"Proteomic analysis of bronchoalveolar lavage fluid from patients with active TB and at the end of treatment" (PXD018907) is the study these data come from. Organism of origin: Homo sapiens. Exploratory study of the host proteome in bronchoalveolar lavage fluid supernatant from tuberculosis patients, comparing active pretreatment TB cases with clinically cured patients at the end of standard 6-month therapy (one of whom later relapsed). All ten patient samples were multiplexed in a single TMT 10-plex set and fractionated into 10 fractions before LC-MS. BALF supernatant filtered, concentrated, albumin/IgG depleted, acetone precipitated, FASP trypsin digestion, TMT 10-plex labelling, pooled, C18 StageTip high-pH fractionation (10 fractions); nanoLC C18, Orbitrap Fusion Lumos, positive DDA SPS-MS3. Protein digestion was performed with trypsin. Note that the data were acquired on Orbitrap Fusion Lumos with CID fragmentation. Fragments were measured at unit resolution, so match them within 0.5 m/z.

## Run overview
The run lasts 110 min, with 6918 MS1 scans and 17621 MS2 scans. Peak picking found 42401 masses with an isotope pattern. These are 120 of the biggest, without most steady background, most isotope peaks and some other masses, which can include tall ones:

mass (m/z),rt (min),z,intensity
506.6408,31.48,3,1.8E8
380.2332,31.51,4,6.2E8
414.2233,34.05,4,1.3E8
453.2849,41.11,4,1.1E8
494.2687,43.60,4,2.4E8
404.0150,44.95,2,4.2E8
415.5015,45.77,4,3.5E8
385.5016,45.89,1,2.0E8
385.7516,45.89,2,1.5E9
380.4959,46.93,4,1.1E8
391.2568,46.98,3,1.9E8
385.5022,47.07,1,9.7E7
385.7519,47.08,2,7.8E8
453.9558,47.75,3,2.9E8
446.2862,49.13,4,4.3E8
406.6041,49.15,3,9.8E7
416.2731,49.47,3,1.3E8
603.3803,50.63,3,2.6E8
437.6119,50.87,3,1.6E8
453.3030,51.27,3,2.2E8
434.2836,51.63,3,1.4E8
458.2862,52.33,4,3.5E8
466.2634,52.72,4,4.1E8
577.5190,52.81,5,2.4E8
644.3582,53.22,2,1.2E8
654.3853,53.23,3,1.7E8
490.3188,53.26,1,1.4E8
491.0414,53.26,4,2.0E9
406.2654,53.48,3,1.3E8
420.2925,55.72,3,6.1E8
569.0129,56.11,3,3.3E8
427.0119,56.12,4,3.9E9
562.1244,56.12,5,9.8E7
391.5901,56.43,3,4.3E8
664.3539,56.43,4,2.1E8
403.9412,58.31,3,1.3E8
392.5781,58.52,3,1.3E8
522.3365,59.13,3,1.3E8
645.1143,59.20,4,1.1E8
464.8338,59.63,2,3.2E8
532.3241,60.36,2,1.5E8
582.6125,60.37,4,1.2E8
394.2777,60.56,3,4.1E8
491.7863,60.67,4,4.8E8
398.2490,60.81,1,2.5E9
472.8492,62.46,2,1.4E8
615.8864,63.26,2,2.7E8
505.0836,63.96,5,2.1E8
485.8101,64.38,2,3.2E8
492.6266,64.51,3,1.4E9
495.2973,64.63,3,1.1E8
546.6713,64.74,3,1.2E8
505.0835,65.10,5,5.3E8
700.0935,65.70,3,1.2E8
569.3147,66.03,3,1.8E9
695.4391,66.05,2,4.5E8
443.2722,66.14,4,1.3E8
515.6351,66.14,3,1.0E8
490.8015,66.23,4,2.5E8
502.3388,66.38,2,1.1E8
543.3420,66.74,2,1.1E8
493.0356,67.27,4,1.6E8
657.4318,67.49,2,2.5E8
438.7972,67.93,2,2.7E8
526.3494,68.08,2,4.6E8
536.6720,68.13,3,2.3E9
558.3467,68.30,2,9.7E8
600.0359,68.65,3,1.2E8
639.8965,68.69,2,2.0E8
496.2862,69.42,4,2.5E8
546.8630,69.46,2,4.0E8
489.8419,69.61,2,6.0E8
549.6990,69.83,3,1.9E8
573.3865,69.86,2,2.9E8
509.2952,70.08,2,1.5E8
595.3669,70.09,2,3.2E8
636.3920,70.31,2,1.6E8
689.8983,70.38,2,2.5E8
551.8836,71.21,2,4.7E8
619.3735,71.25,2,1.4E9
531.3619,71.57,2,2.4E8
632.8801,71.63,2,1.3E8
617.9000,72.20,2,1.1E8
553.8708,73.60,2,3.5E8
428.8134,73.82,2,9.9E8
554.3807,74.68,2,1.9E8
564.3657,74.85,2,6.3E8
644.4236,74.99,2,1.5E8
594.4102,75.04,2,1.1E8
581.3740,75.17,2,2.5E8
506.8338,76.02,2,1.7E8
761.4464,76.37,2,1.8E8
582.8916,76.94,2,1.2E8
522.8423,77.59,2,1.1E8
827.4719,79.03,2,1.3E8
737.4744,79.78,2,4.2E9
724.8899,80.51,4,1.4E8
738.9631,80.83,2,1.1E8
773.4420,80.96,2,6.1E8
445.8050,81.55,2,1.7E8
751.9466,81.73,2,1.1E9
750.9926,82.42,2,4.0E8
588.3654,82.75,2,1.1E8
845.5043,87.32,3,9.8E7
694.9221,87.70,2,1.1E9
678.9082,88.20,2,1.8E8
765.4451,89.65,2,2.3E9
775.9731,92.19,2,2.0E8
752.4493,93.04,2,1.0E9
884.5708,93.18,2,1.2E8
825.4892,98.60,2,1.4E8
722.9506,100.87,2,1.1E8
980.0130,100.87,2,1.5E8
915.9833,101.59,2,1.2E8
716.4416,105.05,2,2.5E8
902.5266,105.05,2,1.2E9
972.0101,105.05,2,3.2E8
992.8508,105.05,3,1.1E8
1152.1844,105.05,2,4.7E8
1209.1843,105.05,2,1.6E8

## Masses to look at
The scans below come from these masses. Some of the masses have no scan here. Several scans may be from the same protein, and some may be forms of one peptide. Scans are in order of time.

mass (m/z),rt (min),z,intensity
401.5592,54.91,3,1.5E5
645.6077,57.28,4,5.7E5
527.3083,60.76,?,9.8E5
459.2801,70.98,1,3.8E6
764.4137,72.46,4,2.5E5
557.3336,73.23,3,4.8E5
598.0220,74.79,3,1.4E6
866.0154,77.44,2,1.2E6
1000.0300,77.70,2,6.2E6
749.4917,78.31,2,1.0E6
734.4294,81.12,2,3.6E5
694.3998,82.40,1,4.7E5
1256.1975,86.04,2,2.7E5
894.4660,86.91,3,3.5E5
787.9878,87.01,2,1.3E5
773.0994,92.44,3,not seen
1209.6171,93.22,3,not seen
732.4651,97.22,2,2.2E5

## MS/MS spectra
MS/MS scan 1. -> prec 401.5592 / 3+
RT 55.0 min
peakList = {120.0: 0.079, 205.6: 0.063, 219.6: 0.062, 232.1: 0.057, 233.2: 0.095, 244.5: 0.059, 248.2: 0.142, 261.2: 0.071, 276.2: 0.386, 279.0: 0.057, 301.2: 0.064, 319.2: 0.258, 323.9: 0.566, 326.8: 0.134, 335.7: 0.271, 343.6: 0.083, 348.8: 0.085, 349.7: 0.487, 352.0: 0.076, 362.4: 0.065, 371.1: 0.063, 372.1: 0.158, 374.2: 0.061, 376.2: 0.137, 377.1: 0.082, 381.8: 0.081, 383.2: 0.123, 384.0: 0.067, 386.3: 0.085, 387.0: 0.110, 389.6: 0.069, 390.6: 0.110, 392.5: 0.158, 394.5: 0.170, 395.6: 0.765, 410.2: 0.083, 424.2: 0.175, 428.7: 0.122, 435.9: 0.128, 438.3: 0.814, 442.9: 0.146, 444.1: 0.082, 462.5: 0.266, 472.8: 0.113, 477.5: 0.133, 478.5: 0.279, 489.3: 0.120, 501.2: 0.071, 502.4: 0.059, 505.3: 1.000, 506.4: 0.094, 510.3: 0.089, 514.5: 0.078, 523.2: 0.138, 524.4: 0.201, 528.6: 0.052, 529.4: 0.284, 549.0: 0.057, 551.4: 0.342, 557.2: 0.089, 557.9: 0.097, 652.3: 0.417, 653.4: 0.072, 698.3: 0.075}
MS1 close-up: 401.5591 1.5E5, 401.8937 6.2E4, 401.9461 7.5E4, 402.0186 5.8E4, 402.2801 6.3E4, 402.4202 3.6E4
Annotation:
232.1 → y2 +GR
319.2 → y3 +S
505.3 → y4 +W
652.3 → y5 +F
326.8 → y5^2
383.2 → y6^2 +L
301.2 → b1 +[+229.1629]-A
438.3 → b2 +H
551.4 → b3 +L
276.2 → b3^2
698.3 → b4 +F
349.7 → b4^2
477.5 → b6-18^2
410.2 → a2
442.9 → b5^2 or y7-18^2
395.6 → precursor-18^3
120.0 → F immonium
506.4 → y4 13C
653.4 → y5 13C
Putative peptide: [+229.1629]-AHLFWSGR
Posterior probability: 99%
From: Vacuolar protein sorting-associated protein 35 (VPS35, Q96QK1)

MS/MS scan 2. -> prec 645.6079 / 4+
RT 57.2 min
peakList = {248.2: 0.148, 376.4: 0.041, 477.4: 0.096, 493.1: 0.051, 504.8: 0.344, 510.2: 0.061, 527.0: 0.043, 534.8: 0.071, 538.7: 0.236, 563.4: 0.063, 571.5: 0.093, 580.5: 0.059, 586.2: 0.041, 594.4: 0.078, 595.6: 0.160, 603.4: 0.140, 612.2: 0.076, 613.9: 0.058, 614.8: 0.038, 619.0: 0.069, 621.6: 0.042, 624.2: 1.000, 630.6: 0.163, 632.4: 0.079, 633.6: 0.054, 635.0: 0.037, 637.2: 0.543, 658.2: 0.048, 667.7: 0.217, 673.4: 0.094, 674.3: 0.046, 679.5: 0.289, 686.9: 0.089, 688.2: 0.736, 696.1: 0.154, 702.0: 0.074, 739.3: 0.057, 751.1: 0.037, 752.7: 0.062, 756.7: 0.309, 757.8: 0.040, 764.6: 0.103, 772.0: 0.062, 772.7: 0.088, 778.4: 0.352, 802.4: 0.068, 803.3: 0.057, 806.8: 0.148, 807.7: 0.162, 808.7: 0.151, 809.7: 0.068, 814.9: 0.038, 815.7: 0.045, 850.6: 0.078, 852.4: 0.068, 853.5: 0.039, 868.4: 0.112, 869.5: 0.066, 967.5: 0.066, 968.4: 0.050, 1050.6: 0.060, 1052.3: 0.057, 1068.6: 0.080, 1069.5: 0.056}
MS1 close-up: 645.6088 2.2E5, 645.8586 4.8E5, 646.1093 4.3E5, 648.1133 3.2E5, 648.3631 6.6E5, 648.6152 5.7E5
Annotation: no ion series assigned
Putative peptide: unidentified

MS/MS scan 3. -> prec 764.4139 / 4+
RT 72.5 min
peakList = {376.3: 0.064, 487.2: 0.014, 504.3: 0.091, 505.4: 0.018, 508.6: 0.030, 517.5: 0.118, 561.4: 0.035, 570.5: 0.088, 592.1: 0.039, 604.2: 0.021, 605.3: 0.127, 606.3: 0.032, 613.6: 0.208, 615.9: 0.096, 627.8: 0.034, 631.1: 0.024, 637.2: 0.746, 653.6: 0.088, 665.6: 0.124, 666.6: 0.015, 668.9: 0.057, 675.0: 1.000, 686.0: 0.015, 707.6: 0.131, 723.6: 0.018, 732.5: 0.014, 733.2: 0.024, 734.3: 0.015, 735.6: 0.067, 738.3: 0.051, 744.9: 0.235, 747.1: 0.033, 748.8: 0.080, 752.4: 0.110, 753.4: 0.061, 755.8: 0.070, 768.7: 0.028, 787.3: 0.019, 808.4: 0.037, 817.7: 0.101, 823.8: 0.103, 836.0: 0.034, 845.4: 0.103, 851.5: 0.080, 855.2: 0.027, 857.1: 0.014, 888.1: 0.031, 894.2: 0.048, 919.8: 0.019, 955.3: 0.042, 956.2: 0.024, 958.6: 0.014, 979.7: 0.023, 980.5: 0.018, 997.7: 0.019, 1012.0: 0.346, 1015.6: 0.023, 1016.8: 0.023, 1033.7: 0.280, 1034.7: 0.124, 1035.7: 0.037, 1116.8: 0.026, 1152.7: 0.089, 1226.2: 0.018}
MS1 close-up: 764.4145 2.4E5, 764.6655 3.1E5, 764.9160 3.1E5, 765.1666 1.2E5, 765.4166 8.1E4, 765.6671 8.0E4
Annotation:
376.3 → y1 +K[+229.1629]
504.3 → y2 +Q
605.3 → y3 +T
752.4 → y4 +F
1033.7 → y7 +PLA
517.5 → y7^2
894.2 → y14^2
823.8 → y20^3
570.5 → b11^3
613.6 → b12^3 +E
637.2 → b13^3 +A
1012.0 → b14^2 +L
675.0 → b14^3
1116.8 → b16^2 +PL
744.9 → b16^3
1015.6 → y7-18
817.7 → b18^3 or y20-18^3
505.4 → y2 13C
606.3 → y3 13C
753.4 → y4 13C
1034.7 → y7 13C
Putative peptide: [+229.1629]-K[+229.1629]GETFSC[+57.0215]M[+15.9949]VGHEALPLAFTQK[+229.1629]
Posterior probability: 98%
From: Immunoglobulin alpha-2 heavy chain (P0DOX2) (or a close relative)

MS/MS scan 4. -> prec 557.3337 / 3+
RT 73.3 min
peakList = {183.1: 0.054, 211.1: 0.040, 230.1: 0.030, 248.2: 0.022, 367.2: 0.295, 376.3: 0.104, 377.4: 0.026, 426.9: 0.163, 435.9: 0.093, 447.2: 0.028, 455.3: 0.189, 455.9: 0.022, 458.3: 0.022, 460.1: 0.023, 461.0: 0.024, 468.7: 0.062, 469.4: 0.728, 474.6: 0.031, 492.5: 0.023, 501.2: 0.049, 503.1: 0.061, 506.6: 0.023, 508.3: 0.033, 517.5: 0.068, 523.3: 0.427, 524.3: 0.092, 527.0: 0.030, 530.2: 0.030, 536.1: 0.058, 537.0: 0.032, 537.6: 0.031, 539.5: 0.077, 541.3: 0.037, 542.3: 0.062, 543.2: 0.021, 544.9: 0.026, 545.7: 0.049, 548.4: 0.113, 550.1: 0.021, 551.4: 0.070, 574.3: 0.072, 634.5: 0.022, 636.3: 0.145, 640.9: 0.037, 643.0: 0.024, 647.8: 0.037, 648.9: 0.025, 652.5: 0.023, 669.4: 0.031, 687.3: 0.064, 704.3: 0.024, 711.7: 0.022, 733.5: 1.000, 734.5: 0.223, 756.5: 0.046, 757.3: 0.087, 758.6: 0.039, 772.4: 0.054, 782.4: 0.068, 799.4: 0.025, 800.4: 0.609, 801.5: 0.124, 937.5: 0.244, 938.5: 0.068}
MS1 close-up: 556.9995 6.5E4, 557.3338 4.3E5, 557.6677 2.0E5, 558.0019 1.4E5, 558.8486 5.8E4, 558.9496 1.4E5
Annotation:
376.3 → y1 +K[+229.1629]
523.3 → y2 +F
636.3 → y3 +I
733.5 → y4 +P
367.2 → y4^2
435.9 → y5^2 +H
640.9 → y9^2
687.3 → b4
800.4 → b5 +I
937.5 → b6 +H
469.4 → b6^2
574.3 → b8^2 +PI
647.8 → b9^2 +F
669.4 → b4-18
782.4 → b5-18
377.4 → y1 13C
524.3 → y2 13C
734.5 → y4 13C
801.5 → b5 13C
938.5 → b6 13C
Putative peptide: [+229.1629]-C[+57.0215]LPSIHPIFK[+229.1629]
Posterior probability: 99%
From: Polyunsaturated fatty acid lipoxygenase ALOX15 (ALOX15, P16050)

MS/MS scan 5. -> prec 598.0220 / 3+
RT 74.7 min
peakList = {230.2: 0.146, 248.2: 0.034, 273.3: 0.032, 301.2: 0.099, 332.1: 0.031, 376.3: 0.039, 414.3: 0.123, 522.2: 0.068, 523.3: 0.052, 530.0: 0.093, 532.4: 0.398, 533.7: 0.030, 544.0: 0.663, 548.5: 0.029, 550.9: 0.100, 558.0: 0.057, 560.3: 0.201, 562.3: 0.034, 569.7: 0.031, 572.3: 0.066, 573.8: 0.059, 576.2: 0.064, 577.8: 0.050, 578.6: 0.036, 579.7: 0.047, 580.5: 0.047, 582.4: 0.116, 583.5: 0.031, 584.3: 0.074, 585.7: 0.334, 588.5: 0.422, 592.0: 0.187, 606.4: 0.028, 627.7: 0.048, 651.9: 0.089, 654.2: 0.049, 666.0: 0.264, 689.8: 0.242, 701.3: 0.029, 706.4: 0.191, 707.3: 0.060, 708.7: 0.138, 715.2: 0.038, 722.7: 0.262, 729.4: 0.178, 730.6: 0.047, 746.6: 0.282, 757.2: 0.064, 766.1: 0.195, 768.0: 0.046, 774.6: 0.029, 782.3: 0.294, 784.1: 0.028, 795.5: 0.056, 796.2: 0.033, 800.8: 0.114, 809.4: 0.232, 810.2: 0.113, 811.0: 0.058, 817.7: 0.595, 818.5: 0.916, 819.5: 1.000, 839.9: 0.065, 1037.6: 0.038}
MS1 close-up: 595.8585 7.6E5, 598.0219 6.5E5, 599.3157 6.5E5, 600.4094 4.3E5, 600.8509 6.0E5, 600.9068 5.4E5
Annotation:
706.4 → y6
532.4 → y7^2 +K[+229.1629]
689.8 → y9^2 +WE
746.6 → y10^2 +L
301.2 → b1 +[+229.1629]-A
414.3 → b2 +L
729.4 → b4 +WE
544.0 → b5^2 +K[+229.1629]
666.0 → b7^2 +PF
722.7 → b8^2 +I
766.1 → b9^2 +S
809.4 → b10^2 +S
332.1 → y3-17
582.4 → b3-18
273.3 → a1
572.3 → a3
800.8 → b10-18^2 or b10-17^2
583.5 → b3-18 13C
707.3 → y6 13C
730.6 → b4 13C
Putative peptide: [+229.1629]-ALWEK[+229.1629]PFISSR
Posterior probability: 99%
From: Kallistatin (SERPINA4, P29622)

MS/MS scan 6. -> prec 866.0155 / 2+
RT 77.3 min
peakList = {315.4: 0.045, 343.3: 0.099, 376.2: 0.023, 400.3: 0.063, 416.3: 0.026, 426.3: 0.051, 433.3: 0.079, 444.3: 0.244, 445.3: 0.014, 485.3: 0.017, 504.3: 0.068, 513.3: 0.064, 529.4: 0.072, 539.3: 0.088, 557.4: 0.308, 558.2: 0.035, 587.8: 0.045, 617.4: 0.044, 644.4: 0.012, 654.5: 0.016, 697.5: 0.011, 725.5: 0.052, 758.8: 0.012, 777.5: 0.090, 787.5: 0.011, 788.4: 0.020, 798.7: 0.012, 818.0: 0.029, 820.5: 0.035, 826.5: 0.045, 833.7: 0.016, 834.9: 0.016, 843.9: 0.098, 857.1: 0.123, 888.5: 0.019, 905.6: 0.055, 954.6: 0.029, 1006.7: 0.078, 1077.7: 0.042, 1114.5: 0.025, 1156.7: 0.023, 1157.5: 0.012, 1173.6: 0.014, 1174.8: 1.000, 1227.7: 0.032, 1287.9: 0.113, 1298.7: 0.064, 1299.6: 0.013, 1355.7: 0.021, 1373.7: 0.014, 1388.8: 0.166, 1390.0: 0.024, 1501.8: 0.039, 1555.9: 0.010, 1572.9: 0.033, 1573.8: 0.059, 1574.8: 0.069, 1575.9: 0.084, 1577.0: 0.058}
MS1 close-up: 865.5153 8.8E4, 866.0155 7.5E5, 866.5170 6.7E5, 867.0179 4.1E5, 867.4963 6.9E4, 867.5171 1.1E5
Annotation:
376.2 → y1 +K[+229.1629]
433.3 → y2 +G
504.3 → y3 +A
617.4 → y4 +L
777.5 → y5 +C[+57.0215]
905.6 → y6 +Q
1006.7 → y7 +T
1077.7 → y8 +A
1174.8 → y9 +P
1287.9 → y10 +L
1388.8 → y11 +T
343.3 → b1 +[+229.1629]-L
444.3 → b2 +T
557.4 → b3 +L
654.5 → b4 +P
725.5 → b5 +A
826.5 → b6 +T
954.6 → b7 +Q
1114.5 → b8 +C[+57.0215]
1227.7 → b9 +L
1298.7 → b10 +A
1355.7 → b11 +G
1156.7 → y9-18
426.3 → b2-18
315.4 → a1
529.4 → a3
539.3 → b3-18 or y8^2
857.1 → precursor-18^2
445.3 → b2 13C
558.2 → b3 13C
1157.5 → y9-18 13C
1299.6 → b10 13C
1390.0 → y11 13C
Putative peptide: [+229.1629]-LTLPATQC[+57.0215]LAGK[+229.1629]
Posterior probability: 99%
From: Immunoglobulin heavy constant alpha 1 (IGHA1, P01876)

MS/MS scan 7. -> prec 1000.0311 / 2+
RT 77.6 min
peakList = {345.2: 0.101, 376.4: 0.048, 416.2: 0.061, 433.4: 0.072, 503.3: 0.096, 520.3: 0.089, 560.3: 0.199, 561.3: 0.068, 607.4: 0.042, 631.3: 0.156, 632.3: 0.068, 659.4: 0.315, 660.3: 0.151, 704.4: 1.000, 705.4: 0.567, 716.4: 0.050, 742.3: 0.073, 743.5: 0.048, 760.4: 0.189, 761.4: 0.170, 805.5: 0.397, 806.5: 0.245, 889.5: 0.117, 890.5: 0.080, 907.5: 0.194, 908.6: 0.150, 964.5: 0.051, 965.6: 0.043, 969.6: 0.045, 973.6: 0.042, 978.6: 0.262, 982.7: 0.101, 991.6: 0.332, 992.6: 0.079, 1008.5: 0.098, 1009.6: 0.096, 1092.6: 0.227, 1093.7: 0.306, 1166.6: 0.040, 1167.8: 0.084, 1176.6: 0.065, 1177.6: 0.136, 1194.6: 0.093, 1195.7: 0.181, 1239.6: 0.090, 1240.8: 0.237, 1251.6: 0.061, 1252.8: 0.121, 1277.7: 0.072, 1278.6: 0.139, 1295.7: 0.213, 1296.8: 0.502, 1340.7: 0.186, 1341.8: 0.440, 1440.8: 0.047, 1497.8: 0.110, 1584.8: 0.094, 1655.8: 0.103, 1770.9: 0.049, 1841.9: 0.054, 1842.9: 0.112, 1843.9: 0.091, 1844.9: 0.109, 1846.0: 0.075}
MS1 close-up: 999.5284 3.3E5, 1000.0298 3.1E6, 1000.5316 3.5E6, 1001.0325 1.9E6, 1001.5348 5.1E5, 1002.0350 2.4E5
Annotation:
376.4 → y1 +K[+229.1629]
433.4 → y2 +G
520.3 → y3 +S
607.4 → y4 +S
704.4 → y5 +P
805.5 → y6 +T
991.6 → y7 +W
1092.6 → y8 +T
1239.6 → y9 +F
1340.7 → y10 +T
345.2 → b1 +[+229.1629]-D
416.2 → b2 +A
503.3 → b3 +S
560.3 → b4 +G
659.4 → b5 +V
760.4 → b6 +T
907.5 → b7 +F
1008.5 → b8 +T
1194.6 → b9 +W
1295.7 → b10 +T
973.6 → y7-18
742.3 → b6-18
889.5 → b7-18
1176.6 → b9-18
1277.7 → b10-18
631.3 → a5
1166.6 → a9
561.3 → b4 13C
660.3 → b5 13C
705.4 → y5 13C
806.5 → y6 13C
992.6 → y7 13C
Putative peptide: [+229.1629]-DASGVTFTWTPSSGK[+229.1629]
Posterior probability: 99%
From: Immunoglobulin heavy constant alpha 1 (IGHA1, P01876)

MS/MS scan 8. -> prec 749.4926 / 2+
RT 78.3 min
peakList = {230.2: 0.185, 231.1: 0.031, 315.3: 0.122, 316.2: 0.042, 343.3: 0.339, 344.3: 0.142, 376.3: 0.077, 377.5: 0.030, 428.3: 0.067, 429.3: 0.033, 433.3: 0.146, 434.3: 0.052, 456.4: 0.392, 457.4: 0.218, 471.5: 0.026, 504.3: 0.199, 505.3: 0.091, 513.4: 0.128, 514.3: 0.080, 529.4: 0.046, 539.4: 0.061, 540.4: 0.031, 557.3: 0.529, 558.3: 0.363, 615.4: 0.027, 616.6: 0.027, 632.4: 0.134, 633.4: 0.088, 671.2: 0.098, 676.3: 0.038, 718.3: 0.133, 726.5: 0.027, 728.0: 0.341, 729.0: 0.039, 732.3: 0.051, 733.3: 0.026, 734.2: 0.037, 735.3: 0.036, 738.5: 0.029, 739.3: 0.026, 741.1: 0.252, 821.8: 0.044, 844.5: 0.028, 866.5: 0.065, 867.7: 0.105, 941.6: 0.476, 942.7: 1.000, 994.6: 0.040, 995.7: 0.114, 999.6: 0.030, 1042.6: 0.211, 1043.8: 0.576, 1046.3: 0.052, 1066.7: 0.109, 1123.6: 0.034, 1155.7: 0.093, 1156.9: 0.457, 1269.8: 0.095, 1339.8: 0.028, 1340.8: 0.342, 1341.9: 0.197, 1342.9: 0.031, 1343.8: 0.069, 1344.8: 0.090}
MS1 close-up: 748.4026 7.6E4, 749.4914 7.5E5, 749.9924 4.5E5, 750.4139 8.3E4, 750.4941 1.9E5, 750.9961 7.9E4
Annotation:
376.3 → y1 +K[+229.1629]
433.3 → y2 +G
504.3 → y3 +A
632.4 → y4 +Q
844.5 → y6 +VL
941.6 → y7 +P
471.5 → y7^2
1042.6 → y8 +T
1155.7 → y9 +I
343.3 → b1 +[+229.1629]-L
456.4 → b2 +I
557.3 → b3 +T
866.5 → b6 +PVL
994.6 → b7 +Q
615.4 → y4-17
539.4 → b3-18
315.3 → a1
428.3 → a2
529.4 → a3
434.3 → y2 13C
505.3 → y3 13C
Putative peptide: [+229.1629]-LITPVLQAGK[+229.1629]
Posterior probability: 99%
From: Lysosomal alpha-glucosidase (GAA, P10253)

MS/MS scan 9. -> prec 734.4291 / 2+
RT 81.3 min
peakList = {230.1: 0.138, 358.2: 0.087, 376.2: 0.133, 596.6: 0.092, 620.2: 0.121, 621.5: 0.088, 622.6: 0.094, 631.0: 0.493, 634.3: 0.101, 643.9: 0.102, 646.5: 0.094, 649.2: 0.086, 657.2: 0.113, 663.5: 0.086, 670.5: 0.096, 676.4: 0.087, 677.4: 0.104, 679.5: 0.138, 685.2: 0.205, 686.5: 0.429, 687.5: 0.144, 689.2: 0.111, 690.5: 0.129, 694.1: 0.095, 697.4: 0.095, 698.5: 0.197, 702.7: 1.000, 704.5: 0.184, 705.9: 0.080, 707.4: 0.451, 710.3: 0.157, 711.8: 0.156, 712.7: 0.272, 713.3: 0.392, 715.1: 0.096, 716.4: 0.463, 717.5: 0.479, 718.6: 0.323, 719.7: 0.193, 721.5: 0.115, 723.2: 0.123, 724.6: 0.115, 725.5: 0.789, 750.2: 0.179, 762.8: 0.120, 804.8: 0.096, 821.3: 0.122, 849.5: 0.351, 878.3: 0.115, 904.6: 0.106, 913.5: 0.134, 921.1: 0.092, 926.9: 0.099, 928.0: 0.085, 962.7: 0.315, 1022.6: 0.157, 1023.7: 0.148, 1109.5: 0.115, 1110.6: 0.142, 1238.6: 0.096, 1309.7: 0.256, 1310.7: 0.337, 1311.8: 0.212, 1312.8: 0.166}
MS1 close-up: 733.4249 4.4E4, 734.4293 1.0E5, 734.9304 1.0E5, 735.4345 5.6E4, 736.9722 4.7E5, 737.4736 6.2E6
Annotation:
376.2 → y1 +K[+229.1629]
634.3 → y3 +EE
1109.5 → y6 +YRR
358.2 → b1 +[+229.1629]-Q
677.4 → b3 +YR
962.7 → b5 +RE
Putative peptide: [+229.1629]-QYRREEK[+229.1629] as its M+1 isotope
Posterior probability: 50%
Could also be: [+229.1629]-GAYTQVIFLAR (prob. 10%); another sequence or form (prob. 40%)
More than one peptide fits the precursor and some of the fragments.

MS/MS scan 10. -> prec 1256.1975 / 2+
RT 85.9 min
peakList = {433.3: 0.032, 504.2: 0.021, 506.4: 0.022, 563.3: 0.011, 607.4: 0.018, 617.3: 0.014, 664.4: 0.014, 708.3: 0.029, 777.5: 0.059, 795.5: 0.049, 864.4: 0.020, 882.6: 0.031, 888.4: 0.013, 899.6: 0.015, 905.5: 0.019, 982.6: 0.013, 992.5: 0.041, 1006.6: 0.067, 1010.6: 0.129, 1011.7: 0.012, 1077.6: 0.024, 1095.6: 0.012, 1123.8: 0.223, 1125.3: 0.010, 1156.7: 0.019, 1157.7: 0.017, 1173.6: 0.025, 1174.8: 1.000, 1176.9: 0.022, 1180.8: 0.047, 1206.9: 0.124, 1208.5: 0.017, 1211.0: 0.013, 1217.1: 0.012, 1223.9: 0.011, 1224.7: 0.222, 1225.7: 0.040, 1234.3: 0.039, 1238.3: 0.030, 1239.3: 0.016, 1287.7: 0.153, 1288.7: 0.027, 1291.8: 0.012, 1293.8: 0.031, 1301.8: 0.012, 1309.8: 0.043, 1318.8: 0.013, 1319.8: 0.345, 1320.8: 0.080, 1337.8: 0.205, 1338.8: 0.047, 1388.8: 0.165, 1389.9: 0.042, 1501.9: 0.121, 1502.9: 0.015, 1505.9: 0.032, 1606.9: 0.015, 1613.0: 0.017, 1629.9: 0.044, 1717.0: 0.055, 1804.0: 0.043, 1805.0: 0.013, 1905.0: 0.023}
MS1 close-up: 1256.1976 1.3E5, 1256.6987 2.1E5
Relative to scan 6, the neutral mass is about 780.36 Da heavier. Recurring here: that scan's y2, y7, y8, y9, y10 and y11. Moved by the same mass: that scan's b1 to 1123.8 (b8 here), b2 to 1224.7 (b9 here), b3 to 1337.8 (b10 here), b5 to 1505.9 (b12 here), b6 to 1606.9 (b13 here).
Annotation:
433.3 → y2 +GK[+229.1629]
1006.6 → y7
1077.6 → y8 +A
1174.8 → y9 +P
1287.7 → y10 +L
1388.8 → y11 +T
1501.9 → y12 +L
1629.9 → y13 +Q
1804.0 → y15 +SS
1905.0 → y16 +T
506.4 → b2 +[+229.1629]-LY
607.4 → b3 +T
795.5 → b5 +TS
882.6 → b6 +S
1010.6 → b7 +Q
1123.8 → b8 +L
1224.7 → b9 +T
1337.8 → b10 +L
1505.9 → b12 +PA
1606.9 → b13 +T
1156.7 → y9-18
864.4 → b6-18
992.5 → b7-18
1206.9 → b9-18
1319.8 → b10-18
1309.8 → a10
1011.7 → b7 13C
1225.7 → b9 13C
1288.7 → y10 13C
1338.8 → b10 13C
1389.9 → y11 13C
1502.9 → y12 13C
1805.0 → y15 13C
Putative peptide: [+229.1629]-LYTTSSQLTLPATQC[+57.0215]LAGK[+229.1629]
Posterior probability: 99%
From: Immunoglobulin heavy constant alpha 1 (IGHA1, P01876)

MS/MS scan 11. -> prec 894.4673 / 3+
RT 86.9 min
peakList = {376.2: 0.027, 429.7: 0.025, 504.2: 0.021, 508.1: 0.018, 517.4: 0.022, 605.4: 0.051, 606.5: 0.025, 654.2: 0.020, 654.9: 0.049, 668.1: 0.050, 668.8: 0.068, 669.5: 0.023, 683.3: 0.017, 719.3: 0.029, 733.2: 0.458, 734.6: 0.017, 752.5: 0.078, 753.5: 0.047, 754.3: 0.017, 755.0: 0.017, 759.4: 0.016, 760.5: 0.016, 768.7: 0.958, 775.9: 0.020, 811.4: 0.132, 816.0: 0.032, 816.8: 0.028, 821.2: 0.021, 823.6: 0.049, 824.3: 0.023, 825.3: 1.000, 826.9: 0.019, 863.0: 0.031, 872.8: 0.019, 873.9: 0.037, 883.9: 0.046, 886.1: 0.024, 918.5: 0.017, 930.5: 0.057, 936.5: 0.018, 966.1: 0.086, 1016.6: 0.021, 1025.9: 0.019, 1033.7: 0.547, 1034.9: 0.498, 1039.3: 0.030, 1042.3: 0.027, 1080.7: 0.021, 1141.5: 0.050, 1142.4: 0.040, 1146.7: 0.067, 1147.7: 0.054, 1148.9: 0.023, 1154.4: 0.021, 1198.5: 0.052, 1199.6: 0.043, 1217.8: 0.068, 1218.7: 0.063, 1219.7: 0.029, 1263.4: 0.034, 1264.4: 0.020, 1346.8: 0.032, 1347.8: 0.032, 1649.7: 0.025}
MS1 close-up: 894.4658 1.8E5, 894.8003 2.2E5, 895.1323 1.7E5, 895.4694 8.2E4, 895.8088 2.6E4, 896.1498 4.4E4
Compared with scan 3, this peptide measures about 373.25 Da lighter. The peaks in common include scan 3's y3, y4 and y7. Moved by the same mass, divided by the ion's charge: that scan's b14^2 to 825.3 (b13^2 here).
Annotation:
605.4 → y3 +TQK[+229.1629]
752.5 → y4 +F
823.6 → y5 +A
1033.7 → y7 +PL
1146.7 → y8 +L
1217.8 → y9 +A
1346.8 → y10 +E
886.1 → y14^2
966.1 → y15^2 +C[+57.0215]
1042.3 → b7
1141.5 → b8 +V
1198.5 → b9 +G
733.2 → b11^2 +HE
768.7 → b12^2 +A
825.3 → b13^2 +L
811.4 → y13-18^2
816.0 → b13-18^2
606.5 → y3 13C
753.5 → y4 13C
1142.4 → b8 13C
1147.7 → y8 13C
1199.6 → b9 13C
1218.7 → y9 13C
1347.8 → y10 13C
Putative peptide: [+229.1629]-GETFSC[+57.0215]MVGHEALPLAFTQK[+229.1629]
Posterior probability: 99%
From: Immunoglobulin alpha-2 heavy chain (P0DOX2) (or a close relative)

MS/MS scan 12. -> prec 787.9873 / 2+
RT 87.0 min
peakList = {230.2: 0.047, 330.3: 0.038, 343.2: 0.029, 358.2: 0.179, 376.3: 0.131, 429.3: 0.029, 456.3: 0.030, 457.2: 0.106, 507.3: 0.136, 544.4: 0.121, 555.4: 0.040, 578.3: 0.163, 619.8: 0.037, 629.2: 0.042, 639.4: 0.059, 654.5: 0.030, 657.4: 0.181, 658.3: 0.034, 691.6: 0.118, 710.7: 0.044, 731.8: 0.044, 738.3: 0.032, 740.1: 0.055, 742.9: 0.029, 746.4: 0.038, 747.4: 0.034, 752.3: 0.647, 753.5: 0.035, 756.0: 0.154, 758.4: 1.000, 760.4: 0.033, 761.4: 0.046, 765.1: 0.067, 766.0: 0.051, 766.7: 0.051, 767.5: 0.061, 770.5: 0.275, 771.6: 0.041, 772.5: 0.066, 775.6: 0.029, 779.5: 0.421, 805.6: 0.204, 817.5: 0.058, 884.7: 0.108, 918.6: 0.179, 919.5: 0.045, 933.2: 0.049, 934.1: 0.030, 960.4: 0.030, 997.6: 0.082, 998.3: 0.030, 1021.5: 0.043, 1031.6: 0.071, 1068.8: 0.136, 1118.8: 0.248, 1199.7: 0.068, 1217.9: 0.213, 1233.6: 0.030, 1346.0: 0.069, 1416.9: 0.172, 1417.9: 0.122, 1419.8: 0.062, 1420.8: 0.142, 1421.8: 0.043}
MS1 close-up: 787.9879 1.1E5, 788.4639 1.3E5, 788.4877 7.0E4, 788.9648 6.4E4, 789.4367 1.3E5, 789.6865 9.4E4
Annotation:
376.3 → y1 +K[+229.1629]
507.3 → y2 +M
578.3 → y3 +A
691.6 → y4 +L
805.6 → y5 +N
918.6 → y6 +I
1031.6 → y7 +L
1118.8 → y8 +S
1217.9 → y9 +V
358.2 → b1 +[+229.1629]-Q
457.2 → b2 +V
544.4 → b3 +S
657.4 → b4 +L
770.5 → b5 +I
884.7 → b6 +N
997.6 → b7 +L
1068.8 → b8 +A
639.4 → b4-18
752.3 → b5-18
330.3 → a1
429.3 → a2
779.5 → precursor-18^2
658.3 → b4 13C
771.6 → b5 13C
919.5 → y6 13C
Putative peptide: [+229.1629]-QVSLINLAMK[+229.1629]
Posterior probability: 99%
From: Vacuolar protein sorting-associated protein 35 (VPS35, Q96QK1)

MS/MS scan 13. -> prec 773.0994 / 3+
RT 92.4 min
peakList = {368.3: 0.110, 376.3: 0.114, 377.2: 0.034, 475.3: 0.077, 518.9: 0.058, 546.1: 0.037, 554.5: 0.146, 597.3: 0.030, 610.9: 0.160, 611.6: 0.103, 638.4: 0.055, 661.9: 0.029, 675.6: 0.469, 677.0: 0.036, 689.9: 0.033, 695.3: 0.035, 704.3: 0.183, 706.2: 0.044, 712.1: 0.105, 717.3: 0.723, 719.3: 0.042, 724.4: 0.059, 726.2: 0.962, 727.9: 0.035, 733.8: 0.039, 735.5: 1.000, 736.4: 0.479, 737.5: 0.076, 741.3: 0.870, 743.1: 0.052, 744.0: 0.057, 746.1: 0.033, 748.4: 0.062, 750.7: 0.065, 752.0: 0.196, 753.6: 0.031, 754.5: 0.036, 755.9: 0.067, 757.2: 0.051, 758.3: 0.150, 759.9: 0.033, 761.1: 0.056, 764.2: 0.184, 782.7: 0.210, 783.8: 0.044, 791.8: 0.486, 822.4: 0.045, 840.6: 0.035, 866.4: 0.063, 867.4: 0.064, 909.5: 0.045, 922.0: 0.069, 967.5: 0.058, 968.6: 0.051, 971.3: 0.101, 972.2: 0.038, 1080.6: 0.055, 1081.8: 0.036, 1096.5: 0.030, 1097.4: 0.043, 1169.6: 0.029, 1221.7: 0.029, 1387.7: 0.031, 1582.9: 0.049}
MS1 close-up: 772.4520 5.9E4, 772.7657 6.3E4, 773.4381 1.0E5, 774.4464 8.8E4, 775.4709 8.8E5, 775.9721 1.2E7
Annotation:
376.3 → y1 +K[+229.1629]
475.3 → y2 +V
638.4 → y3 +Y
735.5 → y4 +P
368.3 → y4^2
866.4 → y5 +M
967.5 → y6 +T
1096.5 → y7 +E
518.9 → b6^2
554.5 → b7^2 +A
610.9 → b8^2 +I
675.6 → b9^2 +E
726.2 → b10^2 +T
791.8 → b11^2 +M
971.3 → b14^2 +PYV
758.3 → b4-17
782.7 → b11-18^2
377.2 → y1 13C
736.4 → y4 13C
Putative peptide: [+229.1629]-REFLFNAIETMPYVK[+229.1629] as its M+1 isotope
Posterior probability: 95%
From: Ribonucleoside-diphosphate reductase subunit M2 B (RRM2B, Q7LG56)

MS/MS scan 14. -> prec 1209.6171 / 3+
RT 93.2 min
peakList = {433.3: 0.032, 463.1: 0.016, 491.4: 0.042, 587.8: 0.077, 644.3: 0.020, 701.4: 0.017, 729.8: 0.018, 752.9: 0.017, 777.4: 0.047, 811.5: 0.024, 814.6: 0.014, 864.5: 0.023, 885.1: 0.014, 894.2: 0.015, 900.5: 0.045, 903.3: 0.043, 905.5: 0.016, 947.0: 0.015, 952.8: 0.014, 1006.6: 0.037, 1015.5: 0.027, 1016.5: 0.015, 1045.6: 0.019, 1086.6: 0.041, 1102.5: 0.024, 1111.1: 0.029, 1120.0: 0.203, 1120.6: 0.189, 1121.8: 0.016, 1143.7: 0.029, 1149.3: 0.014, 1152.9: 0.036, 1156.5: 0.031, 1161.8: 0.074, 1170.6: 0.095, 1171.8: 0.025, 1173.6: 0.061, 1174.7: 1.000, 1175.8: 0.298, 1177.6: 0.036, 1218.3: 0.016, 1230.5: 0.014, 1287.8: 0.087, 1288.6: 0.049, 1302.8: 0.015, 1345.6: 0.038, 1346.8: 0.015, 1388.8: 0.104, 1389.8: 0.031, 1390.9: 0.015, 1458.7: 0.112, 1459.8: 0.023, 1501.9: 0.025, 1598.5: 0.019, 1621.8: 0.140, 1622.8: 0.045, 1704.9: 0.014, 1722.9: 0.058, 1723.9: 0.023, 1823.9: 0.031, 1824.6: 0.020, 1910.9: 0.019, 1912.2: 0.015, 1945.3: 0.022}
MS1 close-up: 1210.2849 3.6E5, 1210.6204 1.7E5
Compared with scan 10, this peptide measures about 1115.45 Da heavier. Recurring here: scan 10's y2, y7, y9, y10, y11 and y12. Moved by the same mass: scan 10's b2 to 1621.8 (b13 here), b3 to 1722.9 (b14 here), b5 to 1910.9 (b16 here).
Annotation:
433.3 → y2 +GK[+229.1629]
777.4 → y5 +C[+57.0215]LA
905.5 → y6 +Q
1006.6 → y7 +T
1174.7 → y9 +PA
1287.8 → y10 +L
1388.8 → y11 +T
1501.9 → y12 +L
491.4 → b2 +[+229.1629]-NF
900.5 → b6
1015.5 → b7 +D
1086.6 → b8 +A
1173.6 → b9 +S
1345.6 → b11 +GD
1458.7 → b12 +L
1621.8 → b13 +Y
811.5 → b13^2
1722.9 → b14 +T
1823.9 → b15 +T
1910.9 → b16 +S
1120.0 → b19^2 +SQL
1170.6 → b20^2 +T
1156.5 → b9-17
1111.1 → b19-18^2
1161.8 → b20-18^2
1016.5 → b7 13C
1175.8 → y9 13C
1288.6 → y10 13C
1346.8 → b11 13C
1389.8 → y11 13C
1459.8 → b12 13C
1622.8 → b13 13C
1723.9 → b14 13C
Putative peptide: [+229.1629]-NFPPSQDASGDLYTTSSQLTLPATQC[+57.0215]LAGK[+229.1629]
Posterior probability: 99%
From: Immunoglobulin heavy constant alpha 1 (IGHA1, P01876)

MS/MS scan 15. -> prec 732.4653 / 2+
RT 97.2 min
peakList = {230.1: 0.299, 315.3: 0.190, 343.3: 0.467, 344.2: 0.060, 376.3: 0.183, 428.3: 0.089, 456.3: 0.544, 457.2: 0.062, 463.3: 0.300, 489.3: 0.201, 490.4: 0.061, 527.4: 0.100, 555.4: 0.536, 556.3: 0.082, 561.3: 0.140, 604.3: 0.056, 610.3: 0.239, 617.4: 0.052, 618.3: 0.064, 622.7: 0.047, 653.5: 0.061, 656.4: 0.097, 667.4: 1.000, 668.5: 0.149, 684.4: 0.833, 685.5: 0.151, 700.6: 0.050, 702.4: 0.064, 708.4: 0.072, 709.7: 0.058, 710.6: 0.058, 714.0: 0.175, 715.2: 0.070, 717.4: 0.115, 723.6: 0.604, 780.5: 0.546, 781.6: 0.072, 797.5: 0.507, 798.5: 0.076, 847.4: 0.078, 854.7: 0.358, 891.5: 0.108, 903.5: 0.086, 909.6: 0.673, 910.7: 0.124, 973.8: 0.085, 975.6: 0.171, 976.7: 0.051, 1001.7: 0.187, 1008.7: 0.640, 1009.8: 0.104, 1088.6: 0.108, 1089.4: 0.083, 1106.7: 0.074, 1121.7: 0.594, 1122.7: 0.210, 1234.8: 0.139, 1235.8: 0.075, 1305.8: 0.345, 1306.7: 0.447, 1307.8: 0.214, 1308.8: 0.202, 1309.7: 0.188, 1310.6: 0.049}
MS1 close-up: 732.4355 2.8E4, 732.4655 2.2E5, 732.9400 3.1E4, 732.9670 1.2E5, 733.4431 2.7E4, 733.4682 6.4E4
Annotation:
376.3 → y1 +K[+229.1629]
463.3 → y2 +S
610.3 → y3 +F
667.4 → y4 +G
780.5 → y5 +L
909.6 → y6 +E
1008.7 → y7 +V
1121.7 → y8 +L
561.3 → y8^2
343.3 → b1 +[+229.1629]-L
456.3 → b2 +L
555.4 → b3 +V
684.4 → b4 +E
797.5 → b5 +L
854.7 → b6 +G
1001.7 → b7 +F
1088.6 → b8 +S
891.5 → y6-18
315.3 → a1
428.3 → a2
527.4 → a3
723.6 → precursor-18^2
457.2 → b2 13C
556.3 → b3 13C
668.5 → y4 13C
685.5 → b4 13C
781.6 → y5 13C
798.5 → b5 13C
910.7 → y6 13C
1009.8 → y7 13C
1089.4 → b8 13C
1122.7 → y8 13C
Putative peptide: [+229.1629]-LLVELGFSK[+229.1629]
Posterior probability: 99%
From: Ribonucleoside-diphosphate reductase subunit M2 B (RRM2B, Q7LG56)

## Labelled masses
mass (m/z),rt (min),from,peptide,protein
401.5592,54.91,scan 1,[+229.1629]-AHLFWSGR,VPS35
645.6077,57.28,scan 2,no label,-
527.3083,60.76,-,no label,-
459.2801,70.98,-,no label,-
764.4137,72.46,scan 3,[+229.1629]-K[+229.1629]GETFSC[+57.0215]M[+15.9949]VGHEALPLAFTQK[+229.1629],Immunoglobulin alpha-2 heavy chain (P0DOX2) (or a close relative)
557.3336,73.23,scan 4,[+229.1629]-C[+57.0215]LPSIHPIFK[+229.1629],ALOX15
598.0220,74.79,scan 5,[+229.1629]-ALWEK[+229.1629]PFISSR,SERPINA4
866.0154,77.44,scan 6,[+229.1629]-LTLPATQC[+57.0215]LAGK[+229.1629],IGHA1
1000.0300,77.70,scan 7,[+229.1629]-DASGVTFTWTPSSGK[+229.1629],IGHA1
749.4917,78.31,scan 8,[+229.1629]-LITPVLQAGK[+229.1629],GAA
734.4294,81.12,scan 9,[+229.1629]-QYRREEK[+229.1629] as its M+1 isotope (only a guess),-
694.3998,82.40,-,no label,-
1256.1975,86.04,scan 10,[+229.1629]-LYTTSSQLTLPATQC[+57.0215]LAGK[+229.1629],IGHA1
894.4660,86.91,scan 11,[+229.1629]-GETFSC[+57.0215]MVGHEALPLAFTQK[+229.1629],Immunoglobulin alpha-2 heavy chain (P0DOX2) (or a close relative)
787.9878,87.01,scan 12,[+229.1629]-QVSLINLAMK[+229.1629],VPS35
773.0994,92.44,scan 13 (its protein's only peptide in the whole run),[+229.1629]-REFLFNAIETMPYVK[+229.1629] as its M+1 isotope,RRM2B (rests on one peptide)
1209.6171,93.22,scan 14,[+229.1629]-NFPPSQDASGDLYTTSSQLTLPATQC[+57.0215]LAGK[+229.1629],IGHA1
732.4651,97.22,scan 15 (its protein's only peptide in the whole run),[+229.1629]-LLVELGFSK[+229.1629],RRM2B (rests on one peptide)

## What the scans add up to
- Scans 1 and 12: 2 peptides of Vacuolar protein sorting-associated protein 35 (VPS35, Q96QK1). These scans cover residues 351-360 and 674-681 of its 796 residues.
- Scans 3 and 11: 2 peptides of Immunoglobulin alpha-2 heavy chain (P0DOX2). These scans cover residues 409-429 of its 455 residues. Each could also come from a close relative.
- Scans 6, 7, 10 and 14: 4 peptides of Immunoglobulin heavy constant alpha 1 (IGHA1, P01876). These scans cover residues 52-81 and 154-168 of its 398 residues.
- Scans 13 and 15: 2 peptides of Ribonucleoside-diphosphate reductase subunit M2 B (RRM2B, Q7LG56). These scans cover residues 152-166 and 293-301 of its 351 residues.